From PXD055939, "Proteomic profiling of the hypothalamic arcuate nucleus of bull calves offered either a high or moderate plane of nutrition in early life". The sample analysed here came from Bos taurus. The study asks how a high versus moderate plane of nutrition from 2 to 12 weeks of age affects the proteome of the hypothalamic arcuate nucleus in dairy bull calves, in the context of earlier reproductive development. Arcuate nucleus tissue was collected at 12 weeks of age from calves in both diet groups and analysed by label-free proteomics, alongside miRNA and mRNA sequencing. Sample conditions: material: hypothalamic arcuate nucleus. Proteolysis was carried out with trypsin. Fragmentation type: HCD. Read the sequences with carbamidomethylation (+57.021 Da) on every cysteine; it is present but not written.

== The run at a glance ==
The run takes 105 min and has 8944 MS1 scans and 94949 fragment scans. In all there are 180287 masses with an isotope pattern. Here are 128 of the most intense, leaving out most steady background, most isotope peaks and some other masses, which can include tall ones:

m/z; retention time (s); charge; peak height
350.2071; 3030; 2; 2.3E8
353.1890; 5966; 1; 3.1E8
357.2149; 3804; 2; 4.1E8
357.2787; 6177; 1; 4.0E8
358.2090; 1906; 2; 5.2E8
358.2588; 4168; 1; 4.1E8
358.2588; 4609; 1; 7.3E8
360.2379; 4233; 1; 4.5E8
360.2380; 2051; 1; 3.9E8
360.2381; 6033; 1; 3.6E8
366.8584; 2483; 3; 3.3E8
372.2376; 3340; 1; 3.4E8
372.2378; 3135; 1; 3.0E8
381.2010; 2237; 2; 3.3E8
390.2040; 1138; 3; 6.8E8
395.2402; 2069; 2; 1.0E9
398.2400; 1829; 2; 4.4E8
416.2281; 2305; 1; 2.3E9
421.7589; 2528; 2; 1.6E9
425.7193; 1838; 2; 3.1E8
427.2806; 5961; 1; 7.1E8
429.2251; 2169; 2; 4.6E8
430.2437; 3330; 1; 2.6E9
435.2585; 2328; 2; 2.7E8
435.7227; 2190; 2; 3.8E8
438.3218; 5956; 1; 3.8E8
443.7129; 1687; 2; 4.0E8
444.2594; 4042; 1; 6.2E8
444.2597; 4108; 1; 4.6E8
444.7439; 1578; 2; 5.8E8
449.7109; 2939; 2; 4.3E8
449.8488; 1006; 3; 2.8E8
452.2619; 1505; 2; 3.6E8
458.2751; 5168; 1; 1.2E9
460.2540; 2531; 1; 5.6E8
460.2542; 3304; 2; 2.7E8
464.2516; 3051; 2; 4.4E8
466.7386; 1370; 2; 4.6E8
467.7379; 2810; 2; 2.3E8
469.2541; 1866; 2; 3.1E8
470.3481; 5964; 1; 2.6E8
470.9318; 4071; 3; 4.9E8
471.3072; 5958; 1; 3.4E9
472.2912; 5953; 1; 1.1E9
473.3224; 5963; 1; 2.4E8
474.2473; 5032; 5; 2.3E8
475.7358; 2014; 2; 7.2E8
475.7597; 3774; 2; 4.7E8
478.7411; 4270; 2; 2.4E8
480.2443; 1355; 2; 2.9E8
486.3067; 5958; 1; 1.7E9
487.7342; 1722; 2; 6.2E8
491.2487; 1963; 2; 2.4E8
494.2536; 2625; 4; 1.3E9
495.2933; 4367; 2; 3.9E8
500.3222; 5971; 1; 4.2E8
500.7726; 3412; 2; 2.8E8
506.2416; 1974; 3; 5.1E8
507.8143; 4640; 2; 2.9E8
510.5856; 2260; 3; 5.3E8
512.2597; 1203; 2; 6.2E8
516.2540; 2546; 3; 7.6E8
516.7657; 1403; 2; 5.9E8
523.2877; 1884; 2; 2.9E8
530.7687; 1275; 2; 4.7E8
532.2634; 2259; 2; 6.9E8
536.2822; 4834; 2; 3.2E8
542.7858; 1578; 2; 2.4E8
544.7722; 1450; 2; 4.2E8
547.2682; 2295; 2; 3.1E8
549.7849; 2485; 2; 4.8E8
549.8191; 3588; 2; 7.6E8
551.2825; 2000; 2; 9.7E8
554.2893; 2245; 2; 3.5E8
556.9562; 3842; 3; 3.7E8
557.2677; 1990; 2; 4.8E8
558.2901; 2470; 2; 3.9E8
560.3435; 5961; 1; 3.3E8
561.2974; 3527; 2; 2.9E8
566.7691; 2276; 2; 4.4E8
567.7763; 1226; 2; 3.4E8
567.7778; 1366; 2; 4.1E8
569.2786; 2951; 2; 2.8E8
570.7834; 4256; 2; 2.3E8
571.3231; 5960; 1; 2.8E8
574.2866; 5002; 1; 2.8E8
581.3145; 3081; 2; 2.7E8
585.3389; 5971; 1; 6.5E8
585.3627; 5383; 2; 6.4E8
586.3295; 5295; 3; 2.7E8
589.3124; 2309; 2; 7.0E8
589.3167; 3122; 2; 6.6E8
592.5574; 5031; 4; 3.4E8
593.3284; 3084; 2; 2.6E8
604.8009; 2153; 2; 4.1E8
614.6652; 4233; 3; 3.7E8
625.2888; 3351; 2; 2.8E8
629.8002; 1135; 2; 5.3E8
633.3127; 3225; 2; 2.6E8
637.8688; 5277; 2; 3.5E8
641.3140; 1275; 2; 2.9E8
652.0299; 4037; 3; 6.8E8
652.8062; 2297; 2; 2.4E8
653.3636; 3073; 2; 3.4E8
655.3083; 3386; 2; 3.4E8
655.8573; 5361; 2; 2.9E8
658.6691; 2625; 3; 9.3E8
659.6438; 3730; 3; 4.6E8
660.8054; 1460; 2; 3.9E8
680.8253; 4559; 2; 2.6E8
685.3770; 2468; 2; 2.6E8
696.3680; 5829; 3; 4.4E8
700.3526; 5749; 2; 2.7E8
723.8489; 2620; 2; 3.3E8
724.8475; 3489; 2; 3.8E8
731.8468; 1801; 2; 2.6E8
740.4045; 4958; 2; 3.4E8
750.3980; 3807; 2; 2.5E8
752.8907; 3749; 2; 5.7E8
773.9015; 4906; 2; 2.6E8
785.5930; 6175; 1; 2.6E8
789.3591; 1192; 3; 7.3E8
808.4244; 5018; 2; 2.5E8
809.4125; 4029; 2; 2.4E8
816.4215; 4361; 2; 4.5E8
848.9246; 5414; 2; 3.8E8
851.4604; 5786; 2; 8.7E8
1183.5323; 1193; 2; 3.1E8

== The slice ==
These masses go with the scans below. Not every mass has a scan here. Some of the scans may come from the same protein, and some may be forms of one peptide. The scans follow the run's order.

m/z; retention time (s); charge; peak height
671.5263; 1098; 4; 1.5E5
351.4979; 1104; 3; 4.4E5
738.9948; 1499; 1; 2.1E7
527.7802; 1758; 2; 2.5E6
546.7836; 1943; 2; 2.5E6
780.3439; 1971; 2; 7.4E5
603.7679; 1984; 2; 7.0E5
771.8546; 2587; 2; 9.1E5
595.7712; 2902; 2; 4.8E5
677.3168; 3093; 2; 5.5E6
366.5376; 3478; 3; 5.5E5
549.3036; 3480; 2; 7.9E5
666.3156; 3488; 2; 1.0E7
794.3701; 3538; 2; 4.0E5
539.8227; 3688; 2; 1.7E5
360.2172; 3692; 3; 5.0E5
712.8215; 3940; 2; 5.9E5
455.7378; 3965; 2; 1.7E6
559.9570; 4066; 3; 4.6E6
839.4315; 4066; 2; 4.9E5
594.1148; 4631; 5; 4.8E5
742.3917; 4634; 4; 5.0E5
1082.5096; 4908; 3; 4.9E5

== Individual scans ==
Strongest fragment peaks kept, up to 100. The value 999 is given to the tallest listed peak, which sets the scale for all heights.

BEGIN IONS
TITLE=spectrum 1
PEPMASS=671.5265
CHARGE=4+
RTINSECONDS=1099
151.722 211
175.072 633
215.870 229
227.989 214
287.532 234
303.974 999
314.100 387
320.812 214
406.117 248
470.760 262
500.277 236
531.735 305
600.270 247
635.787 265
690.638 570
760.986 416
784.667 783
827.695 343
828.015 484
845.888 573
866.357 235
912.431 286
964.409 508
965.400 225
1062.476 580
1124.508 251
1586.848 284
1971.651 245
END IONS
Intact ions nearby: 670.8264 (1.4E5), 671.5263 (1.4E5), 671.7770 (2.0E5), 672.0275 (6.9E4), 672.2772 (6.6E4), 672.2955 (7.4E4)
Peak annotations: 965.400 = y(9), 1062.476 = y(10), 531.735 = y(10)(2+), 600.270 = y(11)(2+), 866.357 = y(15)(2+), 964.409 = y(17)(2+), 760.986 = y(20)(3+), 784.667 = y(21)(3+), 827.695 = y(22)(3+), 314.100 = b(3)-18, 175.072 = a(2)
Candidate sequences:
- DSEATDHPVCDQEHPSGQENDSTK (90%)
Source protein: Mono-ADP ribosylhydrolase 2 (MACROD2, A0A3Q1LLN7)

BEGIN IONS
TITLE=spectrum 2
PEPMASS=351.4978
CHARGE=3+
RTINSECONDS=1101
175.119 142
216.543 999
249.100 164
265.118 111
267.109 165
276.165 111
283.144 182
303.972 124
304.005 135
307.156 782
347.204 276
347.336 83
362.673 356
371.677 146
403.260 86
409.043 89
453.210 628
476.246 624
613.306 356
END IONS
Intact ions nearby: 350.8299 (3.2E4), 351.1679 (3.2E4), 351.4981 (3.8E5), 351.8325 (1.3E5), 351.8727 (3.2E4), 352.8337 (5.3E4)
Peak annotations: 175.119 = y(1), 276.165 = y(2), 347.204 = y(3), 476.246 = y(4), 613.306 = y(5), 307.156 = y(5)(2+), 371.677 = y(6)(2+), 453.210 = y(7)(2+), 362.673 = y(6)-18(2+), 283.144 = a(2), 249.100 = EH-18 internal, 267.109 = EH internal
Candidate sequences:
- FYEHEATR (99%)
Source protein: Elongation factor 1-delta (eef1d, L7R4Y6)

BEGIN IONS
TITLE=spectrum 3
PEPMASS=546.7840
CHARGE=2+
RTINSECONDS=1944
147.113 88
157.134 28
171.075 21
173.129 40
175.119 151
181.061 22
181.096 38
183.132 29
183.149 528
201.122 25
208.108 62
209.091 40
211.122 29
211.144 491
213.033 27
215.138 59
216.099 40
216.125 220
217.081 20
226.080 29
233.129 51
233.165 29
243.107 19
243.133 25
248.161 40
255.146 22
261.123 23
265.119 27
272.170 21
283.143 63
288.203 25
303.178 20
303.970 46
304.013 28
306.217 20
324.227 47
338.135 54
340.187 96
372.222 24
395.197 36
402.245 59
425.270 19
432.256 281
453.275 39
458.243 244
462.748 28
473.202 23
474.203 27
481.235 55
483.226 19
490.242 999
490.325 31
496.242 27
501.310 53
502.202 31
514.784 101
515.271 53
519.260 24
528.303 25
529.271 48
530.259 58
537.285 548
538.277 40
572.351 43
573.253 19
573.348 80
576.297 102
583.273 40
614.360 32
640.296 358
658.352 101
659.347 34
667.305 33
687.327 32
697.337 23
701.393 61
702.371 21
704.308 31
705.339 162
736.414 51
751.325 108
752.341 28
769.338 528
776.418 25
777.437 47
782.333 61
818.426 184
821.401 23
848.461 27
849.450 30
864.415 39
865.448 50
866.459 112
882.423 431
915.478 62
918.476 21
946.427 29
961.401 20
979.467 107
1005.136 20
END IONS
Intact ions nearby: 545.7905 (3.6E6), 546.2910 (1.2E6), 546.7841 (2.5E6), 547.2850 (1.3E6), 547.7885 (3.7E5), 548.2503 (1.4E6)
Peak annotations: 147.113 = y(1), 248.161 = y(2), 395.197 = y(3), 496.242 = y(4), 583.273 = y(5), 640.296 = y(6), 769.338 = y(7), 882.423 = y(8), 979.467 = y(9), 490.242 = y(9)(2+), 211.144 = b(2), 324.227 = b(3), 453.275 = b(4), 576.297 = y(6)-64, 705.339 = y(7)-64, 751.325 = y(7)-18, 818.426 = y(8)-64, 864.415 = y(8)-18, 915.478 = y(9)-64, 458.243 = y(9)-64(2+), 481.235 = y(9)-18(2+), 306.217 = b(3)-18, 183.149 = a(2), 514.784 = precursor-64(2+), 215.138 = LE-28 internal, 243.133 = LE internal, 340.187 = PLE internal
Candidate sequences:
- LPLEGSTM(+15.99)TK (99%)
Source protein: Nidogen-1 (NID1, A6QNS6)

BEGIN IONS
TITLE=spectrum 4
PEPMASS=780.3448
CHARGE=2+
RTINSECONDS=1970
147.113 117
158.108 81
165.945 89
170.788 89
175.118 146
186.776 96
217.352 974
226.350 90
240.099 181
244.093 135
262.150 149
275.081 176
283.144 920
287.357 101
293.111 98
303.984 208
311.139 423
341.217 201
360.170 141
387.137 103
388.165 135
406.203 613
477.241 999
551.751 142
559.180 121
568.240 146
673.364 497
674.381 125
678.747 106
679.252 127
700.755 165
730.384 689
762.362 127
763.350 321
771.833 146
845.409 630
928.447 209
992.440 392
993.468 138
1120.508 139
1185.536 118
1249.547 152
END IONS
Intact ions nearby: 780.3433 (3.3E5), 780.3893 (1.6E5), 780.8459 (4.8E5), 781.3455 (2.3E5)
Peak annotations: 175.118 = y(1), 262.150 = y(2), 406.203 = y(4), 477.241 = y(5), 673.364 = y(7), 730.384 = y(8), 845.409 = y(9), 992.440 = y(10), 1120.508 = y(11), 1249.547 = y(12), 311.139 = b(2), 568.240 = b(4), 928.447 = y(10)-64, 551.751 = y(11)-18(2+), 283.144 = a(2), 771.833 = precursor-17(2+), 293.111 = YE internal
Candidate sequences:
- FYEQM(+15.99)N(+0.98)GPVAGSSR (99%)
Source protein: Elongation factor 1-delta (eef1d, L7R4Y6)

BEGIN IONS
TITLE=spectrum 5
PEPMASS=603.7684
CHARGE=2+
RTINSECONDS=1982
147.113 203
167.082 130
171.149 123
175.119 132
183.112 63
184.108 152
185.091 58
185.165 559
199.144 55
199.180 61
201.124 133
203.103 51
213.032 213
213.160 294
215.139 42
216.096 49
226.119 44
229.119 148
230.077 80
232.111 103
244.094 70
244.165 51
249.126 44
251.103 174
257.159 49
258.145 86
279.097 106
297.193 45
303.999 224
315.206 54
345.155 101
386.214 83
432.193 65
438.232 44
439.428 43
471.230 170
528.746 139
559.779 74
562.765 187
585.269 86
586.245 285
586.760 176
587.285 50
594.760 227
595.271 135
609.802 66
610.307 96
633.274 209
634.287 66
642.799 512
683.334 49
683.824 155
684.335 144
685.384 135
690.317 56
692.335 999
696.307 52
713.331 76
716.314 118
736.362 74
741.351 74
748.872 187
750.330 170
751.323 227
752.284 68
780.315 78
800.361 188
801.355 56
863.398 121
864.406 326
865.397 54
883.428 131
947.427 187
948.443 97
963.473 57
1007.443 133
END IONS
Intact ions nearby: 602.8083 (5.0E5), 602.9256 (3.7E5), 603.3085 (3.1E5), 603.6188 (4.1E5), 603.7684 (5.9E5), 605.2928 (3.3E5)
Peak annotations: 147.113 = y(1), 438.232 = y(3), 585.269 = y(4), 713.331 = y(5), 800.361 = y(6), 947.427 = y(7), 257.159 = y(2)-18, 258.145 = y(2)-17, 696.307 = y(5)-17, 736.362 = y(6)-64, 883.428 = y(7)-64, 232.111 = a(2), 594.760 = precursor-18(2+)
Candidate sequences:
- QMFSQM(+15.99)YQK (90%)
Source protein: Annexin A7 (ANXA7, P20072)

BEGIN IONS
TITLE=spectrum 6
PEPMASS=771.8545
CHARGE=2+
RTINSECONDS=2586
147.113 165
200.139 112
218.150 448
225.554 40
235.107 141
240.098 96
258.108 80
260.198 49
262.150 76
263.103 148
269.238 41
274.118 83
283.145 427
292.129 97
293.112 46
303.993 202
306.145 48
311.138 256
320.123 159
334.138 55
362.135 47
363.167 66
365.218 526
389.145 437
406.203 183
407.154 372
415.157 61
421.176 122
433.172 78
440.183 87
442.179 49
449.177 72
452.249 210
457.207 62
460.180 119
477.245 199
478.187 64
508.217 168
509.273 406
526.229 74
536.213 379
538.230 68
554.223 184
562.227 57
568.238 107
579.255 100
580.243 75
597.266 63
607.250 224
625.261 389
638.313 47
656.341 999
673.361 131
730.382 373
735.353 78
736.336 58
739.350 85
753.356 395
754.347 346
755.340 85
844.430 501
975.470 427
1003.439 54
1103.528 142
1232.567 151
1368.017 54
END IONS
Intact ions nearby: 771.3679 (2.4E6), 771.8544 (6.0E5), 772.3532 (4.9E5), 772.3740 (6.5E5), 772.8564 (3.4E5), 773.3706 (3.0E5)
Compared with scan 4, this peptide measures about 16.98 Da lighter. The peaks in common include scan 4's b(2), b(4), y(2), y(4), y(5), y(7) and y(8). Moved by the same mass: scan 4's y(10) to 975.470, y(11) to 1103.528, y(12) to 1232.567.
Peak annotations: 262.150 = y(2), 406.203 = y(4), 477.245 = y(5), 673.361 = y(7), 730.382 = y(8), 844.430 = y(9), 975.470 = y(10), 1103.528 = y(11), 1232.567 = y(12), 311.138 = b(2), 440.183 = b(3), 568.238 = b(4), 656.341 = y(7)-17, 283.145 = a(2)
Candidate sequences:
- FYEQMNGPVAGSSR (99%)
Source protein: Elongation factor 1-delta (eef1d, L7R4Y6)

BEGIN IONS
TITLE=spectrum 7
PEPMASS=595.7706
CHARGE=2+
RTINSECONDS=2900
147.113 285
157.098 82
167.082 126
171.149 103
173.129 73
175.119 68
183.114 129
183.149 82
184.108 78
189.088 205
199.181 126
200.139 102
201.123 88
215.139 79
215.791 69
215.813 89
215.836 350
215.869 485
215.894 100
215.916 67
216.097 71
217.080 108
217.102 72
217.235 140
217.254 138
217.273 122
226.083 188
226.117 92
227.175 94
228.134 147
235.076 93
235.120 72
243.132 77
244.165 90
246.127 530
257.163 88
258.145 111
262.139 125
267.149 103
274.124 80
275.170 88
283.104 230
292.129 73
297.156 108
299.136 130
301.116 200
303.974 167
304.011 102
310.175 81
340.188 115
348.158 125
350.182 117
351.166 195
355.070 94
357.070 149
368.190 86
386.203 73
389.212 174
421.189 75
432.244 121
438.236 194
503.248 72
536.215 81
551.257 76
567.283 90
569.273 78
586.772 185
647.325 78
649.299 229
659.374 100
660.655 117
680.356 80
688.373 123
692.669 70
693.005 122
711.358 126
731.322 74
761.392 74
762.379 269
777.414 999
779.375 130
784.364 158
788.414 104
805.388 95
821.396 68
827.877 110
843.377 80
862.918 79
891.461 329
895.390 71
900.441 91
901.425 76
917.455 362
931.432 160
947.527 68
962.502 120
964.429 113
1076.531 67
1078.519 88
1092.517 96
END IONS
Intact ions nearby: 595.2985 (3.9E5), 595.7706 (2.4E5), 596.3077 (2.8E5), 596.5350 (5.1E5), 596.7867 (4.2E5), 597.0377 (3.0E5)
Relative to scan 5, the neutral mass is about 16.00 Da lighter. The peaks in common include that scan's y(1) and y(3). Shifted by that mass: that scan's y(4) to 569.273, y(6) to 784.364, y(7) to 931.432.
Peak annotations: 147.113 = y(1), 275.170 = y(2), 438.236 = y(3), 569.273 = y(4), 784.364 = y(6), 931.432 = y(7), 258.145 = y(2)-17, 586.772 = precursor-18(2+)
Candidate sequences:
- QMFSQMYQK (90%)
Source protein: Annexin A7 (ANXA7, P20072)
Looks chimeric with: INSIIIDNCK (2+), giving 228.134 = b(2), 536.215 = y(4), 649.299 = y(5), 762.379 = y(6), 962.502 = y(8), 1076.531 = y(9)

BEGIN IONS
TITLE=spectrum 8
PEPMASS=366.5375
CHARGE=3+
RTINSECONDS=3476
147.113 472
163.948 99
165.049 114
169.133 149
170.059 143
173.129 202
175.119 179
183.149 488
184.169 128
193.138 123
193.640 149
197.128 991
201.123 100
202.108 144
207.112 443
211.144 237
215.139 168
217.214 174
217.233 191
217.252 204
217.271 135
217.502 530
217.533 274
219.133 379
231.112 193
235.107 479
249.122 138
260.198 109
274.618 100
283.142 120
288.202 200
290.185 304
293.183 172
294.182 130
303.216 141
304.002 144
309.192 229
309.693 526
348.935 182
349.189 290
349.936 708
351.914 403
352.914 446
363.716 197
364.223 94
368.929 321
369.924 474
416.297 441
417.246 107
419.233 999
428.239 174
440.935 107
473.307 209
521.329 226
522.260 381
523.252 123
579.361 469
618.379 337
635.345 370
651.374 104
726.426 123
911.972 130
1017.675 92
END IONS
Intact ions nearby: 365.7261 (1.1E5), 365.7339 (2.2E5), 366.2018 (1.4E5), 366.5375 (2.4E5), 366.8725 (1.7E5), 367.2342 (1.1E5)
Peak annotations: 147.113 = y(1), 303.216 = y(2), 416.297 = y(3), 579.361 = y(4), 290.185 = y(4)(2+), 726.426 = y(5), 363.716 = y(5)(2+), 428.239 = y(6)(2+), 419.233 = y(6)-18(2+), 215.139 = a(2)
Candidate sequences:
- ELEFYLRK (99%)
Source protein: Small ribosomal subunit protein eS8 (RPS8, Q5E958)

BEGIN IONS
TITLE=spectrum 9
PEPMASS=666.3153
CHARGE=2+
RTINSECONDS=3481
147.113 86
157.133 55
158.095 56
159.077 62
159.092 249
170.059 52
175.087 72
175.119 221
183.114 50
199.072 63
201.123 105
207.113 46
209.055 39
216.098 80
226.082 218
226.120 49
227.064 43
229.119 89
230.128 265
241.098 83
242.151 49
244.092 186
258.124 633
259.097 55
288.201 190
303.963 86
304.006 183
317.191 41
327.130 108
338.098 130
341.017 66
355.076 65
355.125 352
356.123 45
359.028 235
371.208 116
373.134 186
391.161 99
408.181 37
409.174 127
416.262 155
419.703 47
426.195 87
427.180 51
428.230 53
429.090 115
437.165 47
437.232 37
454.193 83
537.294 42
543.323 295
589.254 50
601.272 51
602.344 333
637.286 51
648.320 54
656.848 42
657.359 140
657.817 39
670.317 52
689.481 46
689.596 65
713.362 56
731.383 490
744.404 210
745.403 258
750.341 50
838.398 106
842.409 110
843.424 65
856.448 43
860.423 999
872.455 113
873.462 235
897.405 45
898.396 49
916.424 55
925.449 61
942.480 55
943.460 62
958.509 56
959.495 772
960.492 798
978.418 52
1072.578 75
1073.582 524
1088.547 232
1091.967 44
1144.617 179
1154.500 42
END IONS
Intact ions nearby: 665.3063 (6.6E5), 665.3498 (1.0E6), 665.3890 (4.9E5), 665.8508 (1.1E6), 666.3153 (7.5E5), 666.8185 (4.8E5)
Peak annotations: 175.119 = y(1), 288.201 = y(2), 416.262 = y(3), 602.344 = y(4), 731.383 = y(5), 860.423 = y(6), 959.495 = y(7), 1088.547 = y(8), 244.092 = b(2), 373.134 = b(3), 158.095 = y(1)-17, 713.362 = y(5)-18, 842.409 = y(6)-18, 942.480 = y(7)-17, 226.082 = b(2)-18, 227.064 = b(2)-17, 355.125 = b(3)-18, 454.193 = b(4)-18, 216.098 = a(2), 428.230 = WQL internal, 159.092 = imm W, 960.492 = y(7) isotope
Candidate sequences:
- ENEVEEWQLR (99%)
Source protein: Ezrin (EZR, P31976)
Looks chimeric with: WALSQSNPSALR (2+), giving 258.124 = b(2), 371.208 = b(3), 543.323 = y(5), 744.404 = y(7), 872.455 = y(8), 1072.578 = y(10)

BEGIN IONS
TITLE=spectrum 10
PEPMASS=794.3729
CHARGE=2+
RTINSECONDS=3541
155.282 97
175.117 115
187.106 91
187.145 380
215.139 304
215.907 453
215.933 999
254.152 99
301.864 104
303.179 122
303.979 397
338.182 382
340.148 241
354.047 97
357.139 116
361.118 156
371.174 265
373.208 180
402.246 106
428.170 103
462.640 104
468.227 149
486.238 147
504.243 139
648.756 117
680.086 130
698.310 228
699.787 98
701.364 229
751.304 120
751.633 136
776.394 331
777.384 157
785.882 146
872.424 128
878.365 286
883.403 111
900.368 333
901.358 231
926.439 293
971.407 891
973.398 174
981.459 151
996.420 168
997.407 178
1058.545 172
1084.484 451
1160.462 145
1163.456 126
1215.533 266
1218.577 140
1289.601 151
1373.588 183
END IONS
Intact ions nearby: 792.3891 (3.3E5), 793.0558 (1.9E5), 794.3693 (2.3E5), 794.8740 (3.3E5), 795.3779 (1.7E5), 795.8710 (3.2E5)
Peak annotations: 175.117 = y(1), 338.182 = y(2), 698.310 = y(6), 900.368 = y(8), 971.407 = y(9), 1084.484 = y(10), 1215.533 = y(11), 1373.588 = y(13), 215.139 = b(2), 373.208 = b(4), 504.243 = b(5), 254.152 = b(3)-18, 486.238 = b(5)-18, 872.424 = b(9)-18, 187.145 = a(2)
Candidate sequences:
- TLGTMIASDTSGDYR (99%)
Source protein: Annexin A7 (ANXA7, P20072)

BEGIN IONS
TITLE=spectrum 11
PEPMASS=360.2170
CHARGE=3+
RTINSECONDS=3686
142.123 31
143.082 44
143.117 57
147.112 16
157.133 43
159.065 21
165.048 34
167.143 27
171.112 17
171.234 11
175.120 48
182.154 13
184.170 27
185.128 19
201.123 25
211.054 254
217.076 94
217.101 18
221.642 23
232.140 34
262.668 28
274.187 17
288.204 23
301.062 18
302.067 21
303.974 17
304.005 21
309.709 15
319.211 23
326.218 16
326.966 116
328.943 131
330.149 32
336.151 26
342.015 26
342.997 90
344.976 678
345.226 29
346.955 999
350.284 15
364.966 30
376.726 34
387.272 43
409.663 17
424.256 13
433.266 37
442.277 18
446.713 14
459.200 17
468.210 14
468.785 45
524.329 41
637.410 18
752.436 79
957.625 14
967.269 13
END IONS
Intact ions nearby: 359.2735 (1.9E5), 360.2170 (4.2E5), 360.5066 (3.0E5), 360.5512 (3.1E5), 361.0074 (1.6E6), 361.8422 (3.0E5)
Peak annotations: 175.120 = y(1), 274.187 = y(2), 387.272 = y(3), 524.329 = y(4), 262.668 = y(4)(2+), 637.410 = y(5), 319.211 = y(5)(2+), 752.436 = y(6), 376.726 = y(6)(2+), 433.266 = y(7)(2+), 468.785 = y(8)(2+), 143.082 = b(2), 424.256 = y(7)-18(2+)
Candidate sequences:
- AAALDLHLVR (90%)
Source protein: Elongation factor 1-delta (eef1d, L7R4Y6)

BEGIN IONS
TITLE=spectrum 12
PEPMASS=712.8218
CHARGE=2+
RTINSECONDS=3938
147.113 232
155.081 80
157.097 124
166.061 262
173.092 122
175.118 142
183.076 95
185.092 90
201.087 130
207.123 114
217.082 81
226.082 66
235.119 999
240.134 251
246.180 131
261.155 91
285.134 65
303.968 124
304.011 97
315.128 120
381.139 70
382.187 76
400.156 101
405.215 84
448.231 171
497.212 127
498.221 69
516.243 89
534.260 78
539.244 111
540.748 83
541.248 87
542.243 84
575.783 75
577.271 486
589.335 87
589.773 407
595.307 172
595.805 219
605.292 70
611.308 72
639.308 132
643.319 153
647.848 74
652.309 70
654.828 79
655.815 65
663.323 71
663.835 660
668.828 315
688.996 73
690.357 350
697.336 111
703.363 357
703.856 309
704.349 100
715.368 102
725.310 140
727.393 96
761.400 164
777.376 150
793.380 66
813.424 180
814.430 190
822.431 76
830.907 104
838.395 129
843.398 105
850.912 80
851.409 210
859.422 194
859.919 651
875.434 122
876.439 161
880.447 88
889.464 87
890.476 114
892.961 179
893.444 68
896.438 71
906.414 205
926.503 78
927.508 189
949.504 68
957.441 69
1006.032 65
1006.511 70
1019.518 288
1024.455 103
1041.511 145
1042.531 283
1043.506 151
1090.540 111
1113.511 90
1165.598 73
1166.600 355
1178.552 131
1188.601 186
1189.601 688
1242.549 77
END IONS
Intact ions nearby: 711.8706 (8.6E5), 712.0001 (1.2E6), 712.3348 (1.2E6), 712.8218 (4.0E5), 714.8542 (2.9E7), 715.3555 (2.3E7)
Peak annotations: 147.113 = y(1), 577.271 = y(4), 777.376 = y(6), 906.414 = y(7), 1019.518 = y(8), 1090.540 = y(9)
Candidate sequences:
- SSCALETVWEDK (90%)
Source protein: Elongation factor 1-delta (eef1d, L7R4Y6)

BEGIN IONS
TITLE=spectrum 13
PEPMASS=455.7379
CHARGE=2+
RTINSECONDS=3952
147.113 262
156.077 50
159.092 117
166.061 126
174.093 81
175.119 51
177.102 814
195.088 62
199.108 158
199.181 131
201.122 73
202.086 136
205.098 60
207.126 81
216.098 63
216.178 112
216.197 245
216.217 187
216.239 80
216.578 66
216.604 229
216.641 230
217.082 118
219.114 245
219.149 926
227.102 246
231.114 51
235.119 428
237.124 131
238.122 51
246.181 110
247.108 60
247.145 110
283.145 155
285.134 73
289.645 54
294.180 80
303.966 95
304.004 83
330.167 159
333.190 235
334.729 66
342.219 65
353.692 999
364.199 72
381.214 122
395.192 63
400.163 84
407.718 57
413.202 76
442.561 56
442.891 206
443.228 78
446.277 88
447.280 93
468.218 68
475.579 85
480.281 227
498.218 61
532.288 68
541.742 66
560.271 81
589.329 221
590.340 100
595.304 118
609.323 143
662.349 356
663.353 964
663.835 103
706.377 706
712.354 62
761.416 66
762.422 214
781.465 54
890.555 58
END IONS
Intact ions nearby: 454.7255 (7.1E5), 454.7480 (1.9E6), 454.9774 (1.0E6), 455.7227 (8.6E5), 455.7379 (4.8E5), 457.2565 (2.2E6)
Peak annotations: 147.113 = y(1), 294.180 = y(2), 381.214 = y(3), 480.281 = y(4), 609.323 = y(5), 706.377 = y(6), 353.692 = y(6)(2+), 205.098 = b(2), 177.102 = a(2), 413.202 = PEVS internal, 560.271 = PEVSF internal
Candidate sequences:
- GFPEVSFK (99%)
Source protein: Nidogen-1 (NID1, A6QNS6)

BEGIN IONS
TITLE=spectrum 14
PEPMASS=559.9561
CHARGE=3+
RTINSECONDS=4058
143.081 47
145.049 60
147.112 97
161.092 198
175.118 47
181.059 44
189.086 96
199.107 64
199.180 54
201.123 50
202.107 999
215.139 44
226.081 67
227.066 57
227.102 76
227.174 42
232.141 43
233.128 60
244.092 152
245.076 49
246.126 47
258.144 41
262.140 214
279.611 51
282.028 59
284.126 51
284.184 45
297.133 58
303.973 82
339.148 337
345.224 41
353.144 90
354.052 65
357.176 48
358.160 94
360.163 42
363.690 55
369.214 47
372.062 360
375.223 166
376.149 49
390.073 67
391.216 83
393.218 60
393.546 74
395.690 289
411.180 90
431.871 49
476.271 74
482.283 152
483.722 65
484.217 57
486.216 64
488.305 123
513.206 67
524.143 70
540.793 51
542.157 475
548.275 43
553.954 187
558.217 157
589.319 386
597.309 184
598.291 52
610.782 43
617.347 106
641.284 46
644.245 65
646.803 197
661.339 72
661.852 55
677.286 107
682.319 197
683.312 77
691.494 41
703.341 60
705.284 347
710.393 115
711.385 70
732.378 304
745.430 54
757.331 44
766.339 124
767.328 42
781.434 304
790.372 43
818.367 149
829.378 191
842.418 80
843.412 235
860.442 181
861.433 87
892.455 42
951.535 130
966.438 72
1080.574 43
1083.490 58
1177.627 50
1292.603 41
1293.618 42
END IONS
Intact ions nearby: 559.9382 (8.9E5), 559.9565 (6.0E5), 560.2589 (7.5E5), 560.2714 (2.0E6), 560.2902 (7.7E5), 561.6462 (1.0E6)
Peak annotations: 175.118 = y(1), 232.141 = y(2), 345.224 = y(3), 482.283 = y(4), 597.309 = y(5), 710.393 = y(6), 781.434 = y(7), 391.216 = y(7)(2+), 951.535 = y(9), 476.271 = y(9)(2+), 1080.574 = y(10), 540.793 = y(10)(2+), 1177.627 = y(11), 589.319 = y(11)(2+), 661.339 = y(13)(2+), 244.092 = b(2), 357.176 = b(3), 233.128 = y(4)-17(2+), 226.081 = b(2)-18, 227.066 = b(2)-17, 766.339 = b(8)-18, 553.954 = precursor-18(3+), 258.144 = LGS internal, 284.126 = PEG internal
Candidate sequences:
- QDLGSPEGIALDHLGR (99%)
Source protein: Nidogen-1 (NID1, A6QNS6)
Looks chimeric with: TSPYDHMLPSAAHFSEYAGR (4+), giving 189.086 = b(2), 682.319 = y(6), 829.378 = y(7), 966.438 = y(8), 1292.603 = y(12)

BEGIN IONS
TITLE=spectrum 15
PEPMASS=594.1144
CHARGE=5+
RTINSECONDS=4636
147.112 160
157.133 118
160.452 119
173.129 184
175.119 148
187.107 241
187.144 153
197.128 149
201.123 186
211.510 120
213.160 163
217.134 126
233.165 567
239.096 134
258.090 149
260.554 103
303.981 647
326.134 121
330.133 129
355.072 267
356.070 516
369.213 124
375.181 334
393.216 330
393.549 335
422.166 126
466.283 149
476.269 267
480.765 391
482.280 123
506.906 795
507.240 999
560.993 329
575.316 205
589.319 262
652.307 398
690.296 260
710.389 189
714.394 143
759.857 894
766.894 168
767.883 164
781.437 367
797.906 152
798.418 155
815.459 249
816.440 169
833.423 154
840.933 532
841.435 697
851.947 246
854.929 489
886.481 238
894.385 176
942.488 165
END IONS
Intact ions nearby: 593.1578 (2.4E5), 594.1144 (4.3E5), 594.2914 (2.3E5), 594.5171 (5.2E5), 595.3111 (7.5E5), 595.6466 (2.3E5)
Relative to scan 14, this peptide measures about 1288.69 Da heavier. Shared peaks include that scan's y(1), y(4), y(6), y(7), y(9)(2+) and y(11)(2+).
Peak annotations: 175.119 = y(1), 482.280 = y(4), 710.389 = y(6), 781.437 = y(7), 476.269 = y(9)(2+), 589.319 = y(11)(2+), 393.216 = y(11)(3+), 652.307 = b(7), 375.181 = b(8)(2+), 766.894 = b(15)(2+), 851.947 = b(17)(2+), 393.549 = y(11)(3+) isotope
Candidate sequences:
- ASLHGGEPATIVRQDLGSPEGIALDHLGR (90%)
Source protein: Nidogen-1 (NID1, A6QNS6)

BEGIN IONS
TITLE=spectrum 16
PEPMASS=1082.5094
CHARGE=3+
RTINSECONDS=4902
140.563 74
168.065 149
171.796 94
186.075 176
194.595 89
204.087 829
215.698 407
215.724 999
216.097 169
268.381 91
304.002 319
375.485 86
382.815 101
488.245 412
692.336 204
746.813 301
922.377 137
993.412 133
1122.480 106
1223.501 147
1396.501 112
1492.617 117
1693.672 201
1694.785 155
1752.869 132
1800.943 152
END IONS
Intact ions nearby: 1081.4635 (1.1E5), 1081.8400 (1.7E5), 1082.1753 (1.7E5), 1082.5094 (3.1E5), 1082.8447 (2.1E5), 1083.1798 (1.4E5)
Peak annotations: 488.245 = y(4), 692.336 = y(6), 922.377 = y(8), 993.412 = y(9), 1122.480 = y(10), 1223.501 = y(11), 1492.617 = y(14), 746.813 = y(14)(2+), 1693.672 = y(17), 216.097 = b(2)
Candidate sequences:
- SQLQALHIGLDSSSIGSGPGDTEADDGFPESR picked at isotope +2 (90%)
Source protein: Rho-associated protein kinase 2 (ROCK2, Q28021)

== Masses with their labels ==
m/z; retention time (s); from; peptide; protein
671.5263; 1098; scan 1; DSEATDHPVCDQEHPSGQENDSTK; MACROD2
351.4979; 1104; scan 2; FYEHEATR; eef1d
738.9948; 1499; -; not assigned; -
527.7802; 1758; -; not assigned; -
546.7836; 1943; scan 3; LPLEGSTM(+15.99)TK; NID1
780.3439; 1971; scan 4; FYEQM(+15.99)N(+0.98)GPVAGSSR; eef1d
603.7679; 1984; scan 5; QMFSQM(+15.99)YQK; ANXA7
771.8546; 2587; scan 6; FYEQMNGPVAGSSR; eef1d
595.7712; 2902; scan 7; QMFSQMYQK; ANXA7
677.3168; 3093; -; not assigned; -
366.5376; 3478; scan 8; ELEFYLRK; RPS8
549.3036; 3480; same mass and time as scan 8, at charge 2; ELEFYLRK; RPS8
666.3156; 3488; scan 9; ENEVEEWQLR; EZR
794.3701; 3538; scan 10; TLGTMIASDTSGDYR; ANXA7
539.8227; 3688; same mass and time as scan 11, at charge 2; AAALDLHLVR; eef1d
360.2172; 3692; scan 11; AAALDLHLVR; eef1d
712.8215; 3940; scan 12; SSCALETVWEDK; eef1d
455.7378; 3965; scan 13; GFPEVSFK; NID1
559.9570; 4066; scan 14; QDLGSPEGIALDHLGR; NID1
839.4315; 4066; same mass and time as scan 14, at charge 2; QDLGSPEGIALDHLGR; NID1
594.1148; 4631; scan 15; ASLHGGEPATIVRQDLGSPEGIALDHLGR; NID1
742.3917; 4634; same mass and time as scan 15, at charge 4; ASLHGGEPATIVRQDLGSPEGIALDHLGR; NID1
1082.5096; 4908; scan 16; SQLQALHIGLDSSSIGSGPGDTEADDGFPESR picked at isotope +2; ROCK2

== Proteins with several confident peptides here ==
- Scans 2, 4, 6, 11 and 12: 4 peptides of Elongation factor 1-delta (eef1d, L7R4Y6). These scans cover residues 49-60, 70-77, 236-245 and 425-438 of its 680 residues.
- Scans 3, 13, 14 and 15: 4 peptides of Nidogen-1 (NID1, A6QNS6). These scans cover residues 141-148, 951-960 and 999-1027 of its 1241 residues.
- Scans 5, 7 and 10: 2 peptides of Annexin A7 (ANXA7, P20072). These scans cover residues 431-454 of its 463 residues.